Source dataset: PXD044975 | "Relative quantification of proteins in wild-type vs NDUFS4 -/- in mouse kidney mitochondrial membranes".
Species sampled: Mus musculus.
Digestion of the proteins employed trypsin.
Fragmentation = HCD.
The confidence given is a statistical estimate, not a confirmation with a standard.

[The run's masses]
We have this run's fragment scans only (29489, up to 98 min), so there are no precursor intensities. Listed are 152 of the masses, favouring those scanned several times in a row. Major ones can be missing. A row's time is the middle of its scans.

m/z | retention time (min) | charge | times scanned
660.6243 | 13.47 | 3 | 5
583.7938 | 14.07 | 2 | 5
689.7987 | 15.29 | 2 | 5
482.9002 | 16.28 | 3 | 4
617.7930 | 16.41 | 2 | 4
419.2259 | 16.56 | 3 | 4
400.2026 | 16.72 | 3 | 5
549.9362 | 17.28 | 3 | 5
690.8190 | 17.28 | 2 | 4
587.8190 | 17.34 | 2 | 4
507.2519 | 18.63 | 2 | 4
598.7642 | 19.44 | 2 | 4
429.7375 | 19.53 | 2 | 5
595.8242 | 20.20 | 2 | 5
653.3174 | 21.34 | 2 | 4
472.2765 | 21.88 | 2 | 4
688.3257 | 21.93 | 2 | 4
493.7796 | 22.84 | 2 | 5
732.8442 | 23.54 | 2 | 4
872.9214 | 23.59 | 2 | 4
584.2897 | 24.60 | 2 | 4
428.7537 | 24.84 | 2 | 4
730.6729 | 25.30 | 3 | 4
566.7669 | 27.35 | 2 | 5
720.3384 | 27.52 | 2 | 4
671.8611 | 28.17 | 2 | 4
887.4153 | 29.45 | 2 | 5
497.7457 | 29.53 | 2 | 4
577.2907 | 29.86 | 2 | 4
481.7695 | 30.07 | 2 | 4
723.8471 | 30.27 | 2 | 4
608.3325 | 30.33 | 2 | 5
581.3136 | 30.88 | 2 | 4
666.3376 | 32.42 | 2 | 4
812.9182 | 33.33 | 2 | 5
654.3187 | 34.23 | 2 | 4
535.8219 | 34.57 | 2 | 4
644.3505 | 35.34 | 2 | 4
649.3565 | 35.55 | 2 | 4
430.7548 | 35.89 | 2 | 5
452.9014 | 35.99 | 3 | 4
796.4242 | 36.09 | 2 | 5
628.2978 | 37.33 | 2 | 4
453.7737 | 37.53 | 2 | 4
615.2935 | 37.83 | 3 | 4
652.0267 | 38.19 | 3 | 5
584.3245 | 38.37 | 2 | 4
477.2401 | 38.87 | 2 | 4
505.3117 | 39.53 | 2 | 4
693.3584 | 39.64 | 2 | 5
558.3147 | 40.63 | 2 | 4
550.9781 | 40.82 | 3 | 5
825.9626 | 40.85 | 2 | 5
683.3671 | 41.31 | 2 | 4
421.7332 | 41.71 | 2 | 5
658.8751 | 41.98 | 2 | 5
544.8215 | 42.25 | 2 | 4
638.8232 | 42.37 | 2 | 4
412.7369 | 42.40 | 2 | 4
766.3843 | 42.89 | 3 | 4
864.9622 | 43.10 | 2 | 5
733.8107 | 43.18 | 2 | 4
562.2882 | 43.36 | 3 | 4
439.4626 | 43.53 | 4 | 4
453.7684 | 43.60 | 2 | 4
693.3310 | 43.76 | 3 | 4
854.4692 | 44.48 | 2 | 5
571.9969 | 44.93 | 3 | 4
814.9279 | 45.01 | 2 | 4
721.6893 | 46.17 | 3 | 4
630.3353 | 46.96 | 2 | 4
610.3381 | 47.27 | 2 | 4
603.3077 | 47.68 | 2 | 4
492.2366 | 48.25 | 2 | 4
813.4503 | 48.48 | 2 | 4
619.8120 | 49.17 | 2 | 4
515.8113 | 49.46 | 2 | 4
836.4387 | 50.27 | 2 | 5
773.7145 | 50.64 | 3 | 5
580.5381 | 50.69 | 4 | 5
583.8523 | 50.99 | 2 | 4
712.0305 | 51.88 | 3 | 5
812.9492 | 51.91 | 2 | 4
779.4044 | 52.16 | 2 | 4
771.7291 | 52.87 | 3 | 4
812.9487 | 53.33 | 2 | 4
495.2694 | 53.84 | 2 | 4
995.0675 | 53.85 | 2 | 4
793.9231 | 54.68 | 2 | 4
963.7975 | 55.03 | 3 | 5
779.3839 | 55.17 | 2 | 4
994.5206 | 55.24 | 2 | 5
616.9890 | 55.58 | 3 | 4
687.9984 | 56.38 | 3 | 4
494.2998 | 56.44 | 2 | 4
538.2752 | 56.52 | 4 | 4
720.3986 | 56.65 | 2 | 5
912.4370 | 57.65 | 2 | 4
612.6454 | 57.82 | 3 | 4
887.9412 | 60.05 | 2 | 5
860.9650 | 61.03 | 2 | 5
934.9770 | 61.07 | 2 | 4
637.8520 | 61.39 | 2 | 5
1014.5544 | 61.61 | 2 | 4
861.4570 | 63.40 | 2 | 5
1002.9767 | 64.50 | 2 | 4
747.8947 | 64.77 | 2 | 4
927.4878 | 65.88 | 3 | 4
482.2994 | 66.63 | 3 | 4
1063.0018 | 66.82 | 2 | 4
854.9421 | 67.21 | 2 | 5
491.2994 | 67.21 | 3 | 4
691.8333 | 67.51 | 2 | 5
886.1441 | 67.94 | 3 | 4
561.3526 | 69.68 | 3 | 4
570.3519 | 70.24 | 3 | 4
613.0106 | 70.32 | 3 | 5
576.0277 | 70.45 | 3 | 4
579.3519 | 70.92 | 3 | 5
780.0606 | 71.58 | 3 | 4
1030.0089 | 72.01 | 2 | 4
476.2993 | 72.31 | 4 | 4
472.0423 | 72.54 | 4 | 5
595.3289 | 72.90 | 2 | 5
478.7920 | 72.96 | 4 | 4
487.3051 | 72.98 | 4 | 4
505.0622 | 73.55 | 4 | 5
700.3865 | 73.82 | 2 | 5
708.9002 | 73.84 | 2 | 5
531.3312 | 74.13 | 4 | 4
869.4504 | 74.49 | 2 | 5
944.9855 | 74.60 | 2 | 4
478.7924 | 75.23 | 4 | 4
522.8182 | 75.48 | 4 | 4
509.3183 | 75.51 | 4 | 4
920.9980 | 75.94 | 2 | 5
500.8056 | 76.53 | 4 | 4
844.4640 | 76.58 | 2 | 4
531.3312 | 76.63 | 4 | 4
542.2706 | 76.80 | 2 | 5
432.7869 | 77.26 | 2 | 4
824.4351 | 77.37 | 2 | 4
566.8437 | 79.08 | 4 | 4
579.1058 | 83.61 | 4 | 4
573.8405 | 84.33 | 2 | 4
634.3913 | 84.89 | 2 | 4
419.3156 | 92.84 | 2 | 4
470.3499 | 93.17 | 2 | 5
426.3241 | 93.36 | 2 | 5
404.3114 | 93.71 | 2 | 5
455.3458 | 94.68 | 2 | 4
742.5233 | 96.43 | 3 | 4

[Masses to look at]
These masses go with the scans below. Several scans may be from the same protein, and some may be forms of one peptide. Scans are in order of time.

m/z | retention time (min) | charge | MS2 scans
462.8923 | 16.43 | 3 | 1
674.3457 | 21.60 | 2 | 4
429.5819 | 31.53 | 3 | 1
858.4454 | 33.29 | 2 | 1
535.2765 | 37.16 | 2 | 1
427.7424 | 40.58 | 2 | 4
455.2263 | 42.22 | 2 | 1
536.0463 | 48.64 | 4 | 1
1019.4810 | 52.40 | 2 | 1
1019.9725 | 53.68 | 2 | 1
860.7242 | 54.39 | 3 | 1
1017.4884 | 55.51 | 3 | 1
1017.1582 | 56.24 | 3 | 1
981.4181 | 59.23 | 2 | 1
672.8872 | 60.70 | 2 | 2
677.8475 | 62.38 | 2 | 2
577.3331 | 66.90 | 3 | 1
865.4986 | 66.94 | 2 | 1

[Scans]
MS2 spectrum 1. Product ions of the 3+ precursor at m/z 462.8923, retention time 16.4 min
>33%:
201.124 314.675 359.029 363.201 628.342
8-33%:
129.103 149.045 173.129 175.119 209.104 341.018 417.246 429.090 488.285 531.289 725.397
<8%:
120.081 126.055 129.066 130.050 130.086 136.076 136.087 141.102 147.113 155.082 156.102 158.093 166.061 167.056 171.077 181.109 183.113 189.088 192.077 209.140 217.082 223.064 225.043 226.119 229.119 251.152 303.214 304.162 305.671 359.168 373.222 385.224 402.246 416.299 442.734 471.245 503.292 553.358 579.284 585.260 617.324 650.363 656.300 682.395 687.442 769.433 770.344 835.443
Call: N[+0.9840]SRPEANEALER (90%)
Source protein: Chloride intracellular channel protein 4 (Clic4, Q9QYB1)
What each peak is: 158.093 (y1-NH3); 175.119 (y1); 304.162 (y2); 359.168 (b3); 417.246 (y3); 488.285 (y4); 585.260 (b5); 617.324 (y5); 656.300 (b6); 770.344 (b7)

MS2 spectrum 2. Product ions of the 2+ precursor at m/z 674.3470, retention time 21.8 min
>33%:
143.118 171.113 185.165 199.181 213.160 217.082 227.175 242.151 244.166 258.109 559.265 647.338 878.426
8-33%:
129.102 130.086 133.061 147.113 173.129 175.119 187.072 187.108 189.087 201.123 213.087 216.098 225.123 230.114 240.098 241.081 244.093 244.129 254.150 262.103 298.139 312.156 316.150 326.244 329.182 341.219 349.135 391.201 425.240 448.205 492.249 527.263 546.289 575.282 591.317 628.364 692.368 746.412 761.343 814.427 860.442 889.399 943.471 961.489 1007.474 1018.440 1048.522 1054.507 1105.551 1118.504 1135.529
Call: VLQEGETVTM[+15.9949]PK (99%)
Source protein: Glutathione hydrolase 1 proenzyme (Ggt1, Q60928)
What each peak is: 129.102 (y1-H2O); 130.086 (y1-NH3); 147.113 (y1); 185.165 (a2); 213.160 (b2); 244.166 (y2); 341.219 (b3); 391.201 (y3); 492.249 (y4); 559.265 (y10-H2O(2+)); 591.317 (y5); 628.364 (y6-CH4SO); 692.368 (y6); 814.427 (y8-CH4SO); 878.426 (y8); 943.471 (y9-CH4SO); 1007.474 (y9); 1118.504 (y10-NH3); 1135.529 (y10)

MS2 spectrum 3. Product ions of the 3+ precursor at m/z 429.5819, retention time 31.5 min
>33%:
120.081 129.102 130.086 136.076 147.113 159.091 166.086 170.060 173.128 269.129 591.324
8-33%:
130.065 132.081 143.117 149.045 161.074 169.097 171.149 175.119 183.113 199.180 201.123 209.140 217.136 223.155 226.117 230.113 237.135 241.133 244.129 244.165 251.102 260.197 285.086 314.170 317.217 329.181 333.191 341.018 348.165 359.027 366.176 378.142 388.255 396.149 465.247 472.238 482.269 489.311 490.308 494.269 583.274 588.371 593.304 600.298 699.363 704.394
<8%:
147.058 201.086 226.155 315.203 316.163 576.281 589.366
Call: KDIDQVVTAGLK (99%)
Source protein: Glutathione hydrolase 1 proenzyme (Ggt1, Q60928)
What each peak is: 129.102 (y1-H2O); 130.086 (y1-NH3); 147.113 (y1); 226.117 (b2-H2O); 244.129 (b2); 260.197 (y2); 317.217 (y3); 388.255 (y4); 472.238 (b4); 583.274 (b5-NH3); 588.371 (y6); 600.298 (b5); 699.363 (b6)

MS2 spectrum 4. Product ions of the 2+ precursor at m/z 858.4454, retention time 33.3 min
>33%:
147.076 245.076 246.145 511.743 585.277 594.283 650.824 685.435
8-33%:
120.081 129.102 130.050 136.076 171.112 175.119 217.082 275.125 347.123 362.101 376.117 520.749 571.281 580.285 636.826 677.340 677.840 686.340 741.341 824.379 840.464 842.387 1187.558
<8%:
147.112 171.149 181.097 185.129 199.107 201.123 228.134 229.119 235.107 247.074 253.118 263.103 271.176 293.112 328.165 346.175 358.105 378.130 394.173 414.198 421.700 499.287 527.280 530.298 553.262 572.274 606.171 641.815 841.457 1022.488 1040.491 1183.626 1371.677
Call: HHHTEVTPTFIAVVQ (99%)
Source protein: Glutathione hydrolase 1 proenzyme (Ggt1, Q60928)
What each peak is: 120.081 (imm(F)); 130.050 (y1-NH3); 147.076 (y1); 171.112 (internal AV); 181.097 (internal TP-H2O); 185.129 (internal IA); 199.107 (internal TP); 201.123 (internal VT); 228.134 (y2-H2O); 229.119 (y2-NH3); 246.145 (y2); 275.125 (b2); 328.165 (internal PTF-H2O); 346.175 (internal PTF); 394.173 (b3-H2O); 421.700 (b7(2+)); 511.743 (b9-H2O(2+)); 520.749 (b9(2+)); 530.298 (internal PTFIA); 585.277 (b10-H2O(2+)); 594.283 (b10(2+)); 641.815 (b11-H2O(2+)); 650.824 (b11(2+)); 677.340 (b12-H2O(2+)); 677.840 (b12-H2O(2+) iso1); 686.340 (b12(2+)); 741.341 (b6); 824.379 (b7-H2O); 842.387 (b7); 1022.488 (b9-H2O); 1040.491 (b9); 1187.558 (b10); 1371.677 (b12)

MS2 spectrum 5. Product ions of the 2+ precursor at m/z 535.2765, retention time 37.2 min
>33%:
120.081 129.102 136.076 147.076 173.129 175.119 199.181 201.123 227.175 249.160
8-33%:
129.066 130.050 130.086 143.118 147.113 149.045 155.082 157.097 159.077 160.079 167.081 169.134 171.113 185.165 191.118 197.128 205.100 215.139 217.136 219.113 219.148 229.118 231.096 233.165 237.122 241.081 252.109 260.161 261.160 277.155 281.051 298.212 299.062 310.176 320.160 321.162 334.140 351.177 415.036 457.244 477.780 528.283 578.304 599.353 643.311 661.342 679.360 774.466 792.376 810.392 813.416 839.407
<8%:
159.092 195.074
Call: GGHVNLTMLGA (90%)
Source protein: Succinyl-CoA:3-ketoacid coenzyme A transferase 1, mitochondrial (Oxct1, Q9D0K2)
What each peak is: 129.066 (y2-H2O); 147.076 (y2); 252.109 (b3); 260.161 (y3); 351.177 (b4); 578.304 (b6); 661.342 (b7-H2O); 792.376 (b8-H2O); 810.392 (b8)

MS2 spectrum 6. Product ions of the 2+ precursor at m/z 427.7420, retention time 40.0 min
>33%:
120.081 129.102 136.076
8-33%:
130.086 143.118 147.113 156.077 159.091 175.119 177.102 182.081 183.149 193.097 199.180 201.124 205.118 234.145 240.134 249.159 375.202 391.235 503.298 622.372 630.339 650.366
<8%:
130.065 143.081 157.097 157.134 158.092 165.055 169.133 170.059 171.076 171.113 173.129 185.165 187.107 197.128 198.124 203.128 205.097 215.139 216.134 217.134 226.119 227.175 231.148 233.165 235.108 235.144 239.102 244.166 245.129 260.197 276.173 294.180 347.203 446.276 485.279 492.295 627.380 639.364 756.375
Call: KFGIGFVS (50%) / another sequence or form (50%)
Source protein: Mitochondrial 2-oxodicarboxylate carrier (Slc25a21, Q8BZ09), if the peptide is right
What each peak is: 120.081 (imm(F)); 187.107 (y2-H2O); 205.118 (y2); 276.173 (b2); 446.276 (b4); 503.298 (b5); 622.372 (a6); 650.366 (b6)

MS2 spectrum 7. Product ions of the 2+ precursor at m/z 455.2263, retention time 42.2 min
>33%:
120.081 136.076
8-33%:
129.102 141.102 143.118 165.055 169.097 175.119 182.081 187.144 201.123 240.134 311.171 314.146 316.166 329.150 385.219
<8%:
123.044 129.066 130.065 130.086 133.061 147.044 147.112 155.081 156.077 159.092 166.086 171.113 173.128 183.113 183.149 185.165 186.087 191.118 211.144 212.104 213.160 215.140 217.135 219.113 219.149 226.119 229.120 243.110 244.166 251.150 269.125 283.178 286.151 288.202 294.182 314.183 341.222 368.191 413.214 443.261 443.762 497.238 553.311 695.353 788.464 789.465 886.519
Call: AGGAGVPAFY (99%)
Source protein: Succinyl-CoA:3-ketoacid coenzyme A transferase 1, mitochondrial (Oxct1, Q9D0K2)
What each peak is: 120.081 (imm(F)); 129.066 (b2); 136.076 (imm(Y)); 182.081 (y1); 186.087 (b3); 243.110 (internal GGAG); 286.151 (a5); 314.146 (b5); 316.166 (internal PAF); 329.150 (y2); 385.219 (a6); 413.214 (b6); 497.238 (y4)

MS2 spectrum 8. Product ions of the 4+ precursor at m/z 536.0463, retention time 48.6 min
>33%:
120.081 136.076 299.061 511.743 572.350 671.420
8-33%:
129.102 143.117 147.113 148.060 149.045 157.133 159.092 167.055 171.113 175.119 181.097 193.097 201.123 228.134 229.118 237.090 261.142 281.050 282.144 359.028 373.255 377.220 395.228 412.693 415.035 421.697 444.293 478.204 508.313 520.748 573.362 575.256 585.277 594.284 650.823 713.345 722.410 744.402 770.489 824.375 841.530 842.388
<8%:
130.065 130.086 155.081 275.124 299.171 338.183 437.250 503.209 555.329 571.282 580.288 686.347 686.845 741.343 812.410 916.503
Compared with scan 4, this peptide measures about 425.28 Da heavier. Shared peaks include that scan's b2, b6, b7, b7(2+), b9(2+), b10(2+), b11(2+) and b12(2+). Shifted by that mass: that scan's y1 to 572.350 (y5 here), y2 to 671.420 (y6 here).
Call: HHHTEVTPTFIAVVQAVVR (99%)
Source protein: Glutathione hydrolase 1 proenzyme (Ggt1, Q60928)
What each peak is: 120.081 (imm(F)); 143.117 (internal AV-CO); 171.113 (internal AV); 175.119 (y1); 201.123 (internal VT); 228.134 (internal VQ); 229.118 (internal EV); 275.124 (b2); 299.171 (internal VQA); 373.255 (y3); 412.693 (b7-H2O(2+)); 421.697 (b7(2+)); 444.293 (y4); 511.743 (b9-H2O(2+)); 520.748 (b9(2+)); 555.329 (y5-NH3); 572.350 (y5); 585.277 (b10-H2O(2+)); 594.284 (b10(2+)); 650.823 (b11(2+)); 671.420 (y6); 686.347 (b12(2+)); 686.845 (b12(2+) iso1); 713.345 (a6); 741.343 (b6); 770.489 (y7); 824.375 (b7-H2O); 841.530 (y8); 842.388 (b7)

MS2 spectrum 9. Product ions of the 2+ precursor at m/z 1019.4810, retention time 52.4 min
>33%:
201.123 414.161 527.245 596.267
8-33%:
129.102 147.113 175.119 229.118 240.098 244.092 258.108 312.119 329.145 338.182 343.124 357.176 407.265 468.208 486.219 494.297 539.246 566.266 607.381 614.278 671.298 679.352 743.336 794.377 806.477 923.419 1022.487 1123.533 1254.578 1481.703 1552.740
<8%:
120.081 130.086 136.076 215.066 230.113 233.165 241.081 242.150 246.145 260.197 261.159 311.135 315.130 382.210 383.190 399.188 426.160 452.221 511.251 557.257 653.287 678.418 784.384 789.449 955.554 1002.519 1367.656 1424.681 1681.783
Call: DIQEAGGIMTVEDLNNYR (99%)
Source protein: Glutathione hydrolase 1 proenzyme (Ggt1, Q60928)
What each peak is: 136.076 (imm(Y)); 175.119 (y1); 201.123 (a2); 229.118 (b2); 230.113 (internal QE-CO); 240.098 (internal QE-H2O); 242.150 (internal IQ); 258.108 (internal QE); 311.135 (internal QEA-H2O); 315.130 (internal EAGG); 329.145 (internal QEA); 338.182 (y2); 357.176 (b3); 452.221 (y3); 468.208 (b4-H2O); 486.219 (b4); 539.246 (b5-H2O); 557.257 (b5); 566.266 (y4); 596.267 (b6-H2O); 614.278 (b6); 653.287 (b7-H2O); 671.298 (b7); 679.352 (y5); 784.384 (b8); 794.377 (y6); 923.419 (y7); 1022.487 (y8); 1123.533 (y9); 1254.578 (y10); 1367.656 (y11); 1424.681 (y12); 1481.703 (y13); 1552.740 (y14); 1681.783 (y15)

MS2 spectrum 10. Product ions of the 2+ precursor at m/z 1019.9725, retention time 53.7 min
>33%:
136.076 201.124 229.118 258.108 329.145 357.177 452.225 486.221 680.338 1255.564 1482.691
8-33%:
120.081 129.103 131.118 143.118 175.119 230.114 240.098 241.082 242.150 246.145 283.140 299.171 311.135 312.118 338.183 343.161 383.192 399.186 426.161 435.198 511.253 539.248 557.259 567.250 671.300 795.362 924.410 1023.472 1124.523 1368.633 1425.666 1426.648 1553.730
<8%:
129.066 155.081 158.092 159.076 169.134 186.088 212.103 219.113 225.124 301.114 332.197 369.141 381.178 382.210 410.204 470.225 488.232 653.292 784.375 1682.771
Compared with scan 9, this peptide measures about 0.98 Da heavier. The peaks in common include that scan's b3, b4, b5, b7, b8, y1, y2 and y3. Moved by the same mass: that scan's y4 to 567.250, y5 to 680.338, y6 to 795.362, y7 to 924.410, y8 to 1023.472.
Call: DIQEAGGIMTVEDLN[+0.9840]NYR (98%)
Source protein: Glutathione hydrolase 1 proenzyme (Ggt1, Q60928)
What each peak is: 129.066 (internal AG); 136.076 (imm(Y)); 158.092 (y1-NH3); 175.119 (y1); 186.088 (internal AGG); 201.124 (a2); 229.118 (b2); 230.114 (internal QE-CO); 240.098 (internal QE-H2O); 242.150 (internal IQ); 258.108 (internal QE); 299.171 (internal AGGI); 311.135 (internal QEA-H2O); 329.145 (internal QEA); 338.183 (y2); 343.161 (internal LN[+0.9840]N); 357.177 (b3); 435.198 (y3-NH3); 452.225 (y3); 486.221 (b4); 539.248 (b5-H2O); 557.259 (b5); 567.250 (y4); 653.292 (b7-H2O); 671.300 (b7); 680.338 (y5); 784.375 (b8); 795.362 (y6); 924.410 (y7); 1023.472 (y8); 1124.523 (y9); 1255.564 (y10); 1368.633 (y11); 1425.666 (y12); 1482.691 (y13); 1553.730 (y14); 1682.771 (y15)

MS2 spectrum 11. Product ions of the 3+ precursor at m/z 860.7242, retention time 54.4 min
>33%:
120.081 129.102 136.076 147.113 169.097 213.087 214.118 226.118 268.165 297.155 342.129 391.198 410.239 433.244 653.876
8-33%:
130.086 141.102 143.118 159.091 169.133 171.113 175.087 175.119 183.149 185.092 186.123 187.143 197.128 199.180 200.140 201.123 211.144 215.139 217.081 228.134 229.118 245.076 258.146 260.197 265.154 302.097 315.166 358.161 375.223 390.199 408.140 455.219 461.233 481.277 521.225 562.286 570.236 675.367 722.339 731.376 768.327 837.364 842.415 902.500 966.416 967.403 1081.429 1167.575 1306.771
Call: LDEYLNSPLPDEIDEN[+0.9840]SMEDIK (99%)
Source protein: Chloride intracellular channel protein 4 (Clic4, Q9QYB1)
What each peak is: 129.102 (y1-H2O); 130.086 (y1-NH3); 136.076 (imm(Y)); 147.113 (y1); 201.123 (a2); 229.118 (b2); 260.197 (y2); 297.155 (internal LNS-H2O); 315.166 (internal LNS); 342.129 (internal PDE); 358.161 (b3); 375.223 (y3); 391.198 (internal YLN); 408.140 (internal DEY); 521.225 (b4); 570.236 (internal PDEID); 722.339 (y6); 768.327 (y13(2+)); 837.364 (y7); 966.416 (y8); 1081.429 (y9)

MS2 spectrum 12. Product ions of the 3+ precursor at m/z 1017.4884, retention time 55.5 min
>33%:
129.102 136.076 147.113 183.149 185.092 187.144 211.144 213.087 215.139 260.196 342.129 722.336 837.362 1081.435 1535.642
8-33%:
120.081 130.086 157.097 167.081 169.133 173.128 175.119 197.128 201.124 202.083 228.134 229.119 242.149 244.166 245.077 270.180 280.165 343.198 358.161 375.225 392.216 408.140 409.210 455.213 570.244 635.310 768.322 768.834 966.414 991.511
Compared with scan 11, the neutral mass is about 470.29 Da heavier. Recurring here: scan 11's y1, y2, y3, y6, y7, y8, y9 and y13(2+). Moved by the same mass: scan 11's b4 to 991.511 (b8 here).
Call: TLQKLDEYLNSPLPDEIDEN[+0.9840]SMEDIK (90%)
Source protein: Chloride intracellular channel protein 4 (Clic4, Q9QYB1)
What each peak is: 129.102 (y1-H2O); 130.086 (y1-NH3); 136.076 (imm(Y)); 147.113 (y1); 157.097 (internal SP-CO); 167.081 (internal SP-H2O); 183.149 (internal PL-CO); 185.092 (internal SP); 187.144 (a2); 197.128 (b2-H2O); 201.124 (internal LD-CO); 202.083 (internal NS); 211.144 (internal PL); 213.087 (internal PD); 215.139 (b2); 228.134 (internal LN); 229.119 (internal LD); 242.149 (internal LQ); 245.077 (internal DE); 260.196 (y2); 342.129 (internal PDE); 343.198 (b3); 358.161 (internal LDE); 375.225 (y3); 408.140 (internal DEY); 455.213 (internal LPDE); 570.244 (internal PDEID); 635.310 (y5); 722.336 (y6); 768.322 (y13(2+)); 837.362 (y7); 966.414 (y8); 991.511 (b8); 1081.435 (y9); 1535.642 (y13)

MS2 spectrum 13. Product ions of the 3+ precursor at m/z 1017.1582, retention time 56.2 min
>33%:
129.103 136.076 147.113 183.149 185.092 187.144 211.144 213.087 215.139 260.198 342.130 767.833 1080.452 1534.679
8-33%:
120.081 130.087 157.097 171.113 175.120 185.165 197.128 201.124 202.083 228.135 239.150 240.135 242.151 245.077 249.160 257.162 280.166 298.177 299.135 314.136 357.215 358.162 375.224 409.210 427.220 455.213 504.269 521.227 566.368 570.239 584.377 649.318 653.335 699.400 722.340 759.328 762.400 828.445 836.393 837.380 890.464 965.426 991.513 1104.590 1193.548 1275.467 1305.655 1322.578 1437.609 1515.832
Relative to scan 12, the neutral mass is about 0.99 Da lighter. The peaks in common include scan 12's b2, b8, y1, y2, y3 and y6. Moved by the same mass, divided by the ion's charge: that scan's y8 to 965.426, y9 to 1080.452, y13(2+) to 767.833.
Call: TLQKLDEYLNSPLPDEIDENSMEDIK (99%)
Source protein: Chloride intracellular channel protein 4 (Clic4, Q9QYB1)
What each peak is: 129.103 (y1-H2O); 130.087 (y1-NH3); 136.076 (imm(Y)); 147.113 (y1); 157.097 (internal SP-CO); 183.149 (internal PL-CO); 185.092 (internal SP); 187.144 (a2); 197.128 (b2-H2O); 202.083 (internal NS); 211.144 (internal PL); 213.087 (internal PD); 215.139 (b2); 228.135 (internal LN); 242.151 (internal LQ); 245.077 (internal DE); 257.162 (internal QK); 260.198 (y2); 280.166 (internal SPL-H2O); 298.177 (internal SPL); 299.135 (internal NSP); 342.130 (internal PDE); 357.215 (y3-H2O); 358.162 (internal LDE); 375.224 (y3); 455.213 (internal LPDE); 504.269 (y4); 521.227 (internal LDEY); 566.368 (b5-H2O); 570.239 (internal PDEID); 584.377 (b5); 653.335 (b11(2+)); 699.400 (b6); 722.340 (y6); 759.328 (y13-NH3(2+)); 767.833 (y13(2+)); 828.445 (b7); 836.393 (y7); 965.426 (y8); 991.513 (b8); 1080.452 (y9); 1104.590 (b9); 1193.548 (y10); 1322.578 (y11); 1437.609 (y12)

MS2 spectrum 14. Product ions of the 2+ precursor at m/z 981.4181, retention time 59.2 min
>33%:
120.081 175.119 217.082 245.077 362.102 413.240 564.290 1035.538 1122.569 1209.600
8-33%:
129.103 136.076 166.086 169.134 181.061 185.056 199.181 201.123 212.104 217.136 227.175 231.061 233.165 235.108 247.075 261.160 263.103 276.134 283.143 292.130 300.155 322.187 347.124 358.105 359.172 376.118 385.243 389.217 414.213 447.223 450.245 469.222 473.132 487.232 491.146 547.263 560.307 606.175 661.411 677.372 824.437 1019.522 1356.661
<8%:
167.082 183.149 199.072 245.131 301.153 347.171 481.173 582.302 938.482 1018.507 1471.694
Call: DEMDDFSSPNFINQFR (99%)
Source protein: Glutathione hydrolase 1 proenzyme (Ggt1, Q60928)
What each peak is: 120.081 (imm(F)); 175.119 (y1); 212.104 (internal PN); 217.082 (a2); 231.061 (internal DD); 233.165 (internal FI-CO); 235.108 (internal FS); 245.077 (b2); 247.075 (internal MD); 261.160 (internal FI); 263.103 (internal DF); 276.134 (internal QF); 322.187 (y2); 358.105 (b3-H2O); 359.172 (internal PNF); 362.102 (internal MDD); 376.118 (b3); 450.245 (y3); 473.132 (b4-H2O); 491.146 (b4); 547.263 (y4-NH3); 564.290 (y4); 606.175 (b5); 677.372 (y5); 824.437 (y6); 938.482 (y7); 1018.507 (y8-NH3); 1035.538 (y8); 1122.569 (y9); 1209.600 (y10); 1356.661 (y11); 1471.694 (y12)

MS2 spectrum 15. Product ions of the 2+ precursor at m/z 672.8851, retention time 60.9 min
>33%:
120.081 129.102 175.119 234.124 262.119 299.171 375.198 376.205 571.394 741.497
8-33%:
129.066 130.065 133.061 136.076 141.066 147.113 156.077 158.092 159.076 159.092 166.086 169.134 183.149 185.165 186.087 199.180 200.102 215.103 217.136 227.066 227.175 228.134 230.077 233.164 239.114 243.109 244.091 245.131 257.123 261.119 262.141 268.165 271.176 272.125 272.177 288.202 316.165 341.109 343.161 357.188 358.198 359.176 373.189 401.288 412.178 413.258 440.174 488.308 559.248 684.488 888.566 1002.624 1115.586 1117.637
Call: AGVDNFGLGLLLR (99%)
Source protein: Succinyl-CoA:3-ketoacid coenzyme A transferase 1, mitochondrial (Oxct1, Q9D0K2)
What each peak is: 120.081 (imm(F)); 129.066 (b2); 158.092 (y1-NH3); 175.119 (y1); 228.134 (b3); 271.176 (y2-NH3); 272.125 (internal GVD); 288.202 (y2); 343.161 (b4); 401.288 (y3); 440.174 (b5-NH3); 571.394 (y5); 741.497 (y7); 888.566 (y8); 1117.637 (y10)

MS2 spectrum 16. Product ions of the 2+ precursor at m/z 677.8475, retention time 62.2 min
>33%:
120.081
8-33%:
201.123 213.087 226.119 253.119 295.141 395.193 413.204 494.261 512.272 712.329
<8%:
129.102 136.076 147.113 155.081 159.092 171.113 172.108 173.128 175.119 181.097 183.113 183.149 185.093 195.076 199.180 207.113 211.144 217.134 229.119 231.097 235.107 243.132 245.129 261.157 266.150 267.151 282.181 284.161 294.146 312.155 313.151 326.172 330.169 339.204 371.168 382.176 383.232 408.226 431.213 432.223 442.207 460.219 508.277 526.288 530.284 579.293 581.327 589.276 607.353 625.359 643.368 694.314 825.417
Call: ETVTVLPGASFFS (99%)
Source protein: Succinyl-CoA:3-ketoacid coenzyme A transferase 1, mitochondrial (Oxct1, Q9D0K2)
What each peak is: 120.081 (imm(F)); 155.081 (internal PG); 173.128 (internal TV-CO); 183.113 (internal TV-H2O); 183.149 (internal LP-CO); 201.123 (internal TV); 211.144 (internal LP); 213.087 (b2-H2O); 226.119 (internal PGA); 231.097 (b2); 235.107 (y2-H2O); 253.119 (y2); 312.155 (b3-H2O); 313.151 (internal PGAS); 330.169 (b3); 339.204 (internal LPGA); 382.176 (y3-H2O); 413.204 (b4-H2O); 431.213 (b4); 460.219 (internal PGASF); 512.272 (b5-H2O); 530.284 (b5); 625.359 (b6-H2O); 643.368 (b6); 694.314 (y7-H2O); 712.329 (y7); 825.417 (y8)

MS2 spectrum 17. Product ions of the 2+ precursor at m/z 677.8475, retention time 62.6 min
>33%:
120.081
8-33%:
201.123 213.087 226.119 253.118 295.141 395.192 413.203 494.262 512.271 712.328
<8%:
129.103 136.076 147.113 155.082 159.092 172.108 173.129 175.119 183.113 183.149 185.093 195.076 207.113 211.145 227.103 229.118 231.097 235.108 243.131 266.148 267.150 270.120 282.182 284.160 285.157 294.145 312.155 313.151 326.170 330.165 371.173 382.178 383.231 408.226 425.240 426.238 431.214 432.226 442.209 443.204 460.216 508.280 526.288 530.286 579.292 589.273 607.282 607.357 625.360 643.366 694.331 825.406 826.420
The same precursor as scan 16 and at about the same time. Shared peaks include scan 16's b2, b3, b4, b5, b6, y2, y7 and y8.
Call: ETVTVLPGASFFS (99%)
Source protein: Succinyl-CoA:3-ketoacid coenzyme A transferase 1, mitochondrial (Oxct1, Q9D0K2)
What each peak is: 120.081 (imm(F)); 155.082 (internal PG); 173.129 (internal TV-CO); 183.113 (internal TV-H2O); 183.149 (internal LP-CO); 201.123 (internal TV); 211.145 (internal LP); 213.087 (b2-H2O); 226.119 (internal PGA); 231.097 (b2); 235.108 (y2-H2O); 253.118 (y2); 312.155 (b3-H2O); 313.151 (internal PGAS); 330.165 (b3); 382.178 (y3-H2O); 413.203 (b4-H2O); 431.214 (b4); 460.216 (internal PGASF); 512.271 (b5-H2O); 530.286 (b5); 607.282 (internal PGASFF); 625.360 (b6-H2O); 643.366 (b6); 712.328 (y7); 825.406 (y8)

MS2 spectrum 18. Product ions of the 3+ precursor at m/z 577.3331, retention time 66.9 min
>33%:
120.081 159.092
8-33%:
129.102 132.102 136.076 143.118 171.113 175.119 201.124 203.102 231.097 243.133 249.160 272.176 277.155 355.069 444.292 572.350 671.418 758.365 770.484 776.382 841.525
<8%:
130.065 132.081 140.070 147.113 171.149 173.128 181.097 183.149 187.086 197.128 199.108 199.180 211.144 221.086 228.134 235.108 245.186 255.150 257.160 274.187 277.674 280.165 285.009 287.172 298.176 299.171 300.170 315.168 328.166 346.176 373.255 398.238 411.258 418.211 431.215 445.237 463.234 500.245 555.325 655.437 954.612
Against scan 8, the neutral mass is about 411.18 Da lighter. Recurring here: that scan's y1, y3, y4, y5, y6, y7 and y8. Moved by the same mass: scan 8's b7 to 431.215 (b4 here).
Call: TEVTPTFIAVVQAVVR (99%)
Source protein: Glutathione hydrolase 1 proenzyme (Ggt1, Q60928)
What each peak is: 120.081 (imm(F)); 175.119 (y1); 203.102 (a2); 231.097 (b2); 257.160 (y2-NH3); 274.187 (y2); 280.165 (internal VTP-H2O); 298.176 (internal VTP); 299.171 (internal VQA); 328.166 (internal PTF-H2O); 346.176 (internal PTF); 373.255 (y3); 398.238 (internal AVVQ); 431.215 (b4); 444.292 (y4); 555.325 (y5-NH3); 572.350 (y5); 671.418 (y6); 758.365 (b7-H2O); 770.484 (y7); 776.382 (b7); 841.525 (y8); 954.612 (y9)

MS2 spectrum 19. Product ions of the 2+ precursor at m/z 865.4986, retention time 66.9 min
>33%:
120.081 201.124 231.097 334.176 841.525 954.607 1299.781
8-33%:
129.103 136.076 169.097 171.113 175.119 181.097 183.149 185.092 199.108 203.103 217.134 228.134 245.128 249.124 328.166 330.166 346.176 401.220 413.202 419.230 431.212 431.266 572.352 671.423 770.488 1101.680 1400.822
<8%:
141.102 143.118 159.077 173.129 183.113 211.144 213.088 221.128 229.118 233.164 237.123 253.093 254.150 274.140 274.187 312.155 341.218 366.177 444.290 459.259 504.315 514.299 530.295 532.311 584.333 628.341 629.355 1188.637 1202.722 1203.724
The same neutral mass as scan 18, in a different charge state and at about the same time. Shared peaks include that scan's y1, y2, y4, y5, y6, y7, y8 and y9.
Call: TEVTPTFIAVVQAVVR (99%)
Source protein: Glutathione hydrolase 1 proenzyme (Ggt1, Q60928)
What each peak is: 120.081 (imm(F)); 143.118 (internal AV-CO); 171.113 (internal AV); 173.129 (internal VT-CO); 175.119 (y1); 181.097 (internal TP-H2O); 183.113 (internal VT-H2O); 199.108 (internal TP); 201.124 (internal VT); 203.103 (a2); 213.088 (b2-H2O); 221.128 (internal TF-CO); 228.134 (internal VQ); 229.118 (internal EV); 231.097 (b2); 249.124 (internal TF); 274.187 (y2); 312.155 (b3-H2O); 328.166 (internal PTF-H2O); 330.166 (b3); 346.176 (internal PTF); 413.202 (b4-H2O); 431.212 (b4); 431.266 (internal FIAV); 444.290 (y4); 459.259 (internal PTFI); 530.295 (internal PTFIA); 572.352 (y5); 671.423 (y6); 770.488 (y7); 841.525 (y8); 954.607 (y9); 1101.680 (y10); 1202.722 (y11); 1203.724 (y11 iso1); 1299.781 (y12); 1400.822 (y13)

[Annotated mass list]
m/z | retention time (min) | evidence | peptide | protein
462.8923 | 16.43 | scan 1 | N[+0.9840]SRPEANEALER | Clic4
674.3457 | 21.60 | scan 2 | VLQEGETVTM[+15.9949]PK | Ggt1
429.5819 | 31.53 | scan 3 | KDIDQVVTAGLK | Ggt1
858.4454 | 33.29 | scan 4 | HHHTEVTPTFIAVVQ | Ggt1
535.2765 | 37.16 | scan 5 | GGHVNLTMLGA | Oxct1
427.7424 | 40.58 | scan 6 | KFGIGFVS (uncertain) | Slc25a21, if the peptide is right
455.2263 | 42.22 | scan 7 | AGGAGVPAFY | Oxct1
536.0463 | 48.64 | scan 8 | HHHTEVTPTFIAVVQAVVR | Ggt1
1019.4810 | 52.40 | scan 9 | DIQEAGGIMTVEDLNNYR | Ggt1
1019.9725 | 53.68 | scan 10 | DIQEAGGIMTVEDLN[+0.9840]NYR | Ggt1
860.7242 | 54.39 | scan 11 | LDEYLNSPLPDEIDEN[+0.9840]SMEDIK | Clic4
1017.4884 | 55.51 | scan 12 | TLQKLDEYLNSPLPDEIDEN[+0.9840]SMEDIK | Clic4
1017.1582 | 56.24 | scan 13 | TLQKLDEYLNSPLPDEIDENSMEDIK | Clic4
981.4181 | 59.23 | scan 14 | DEMDDFSSPNFINQFR | Ggt1
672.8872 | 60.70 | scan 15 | AGVDNFGLGLLLR | Oxct1
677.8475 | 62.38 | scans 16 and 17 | ETVTVLPGASFFS | Oxct1
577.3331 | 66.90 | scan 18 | TEVTPTFIAVVQAVVR | Ggt1
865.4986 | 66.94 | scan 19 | TEVTPTFIAVVQAVVR | Ggt1

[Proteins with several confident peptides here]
- Scans 1, 11, 12 and 13: 3 peptides of Chloride intracellular channel protein 4 (Clic4, Q9QYB1). These scans cover residues 131-142 and 147-172 of its 253 residues.
- Scans 2, 3, 4, 8, 9, 10, 14, 18 and 19: 7 peptides of Glutathione hydrolase 1 proenzyme (Ggt1, Q60928). These scans cover residues 200-211, 239-256, 418-433, 516-527 and 530-548 of its 568 residues.
- Scans 5, 7, 15, 16 and 17: 4 peptides of Succinyl-CoA:3-ketoacid coenzyme A transferase 1, mitochondrial (Oxct1, Q9D0K2). These scans cover residues 92-104, 147-156, 369-381 and 391-401 of its 520 residues.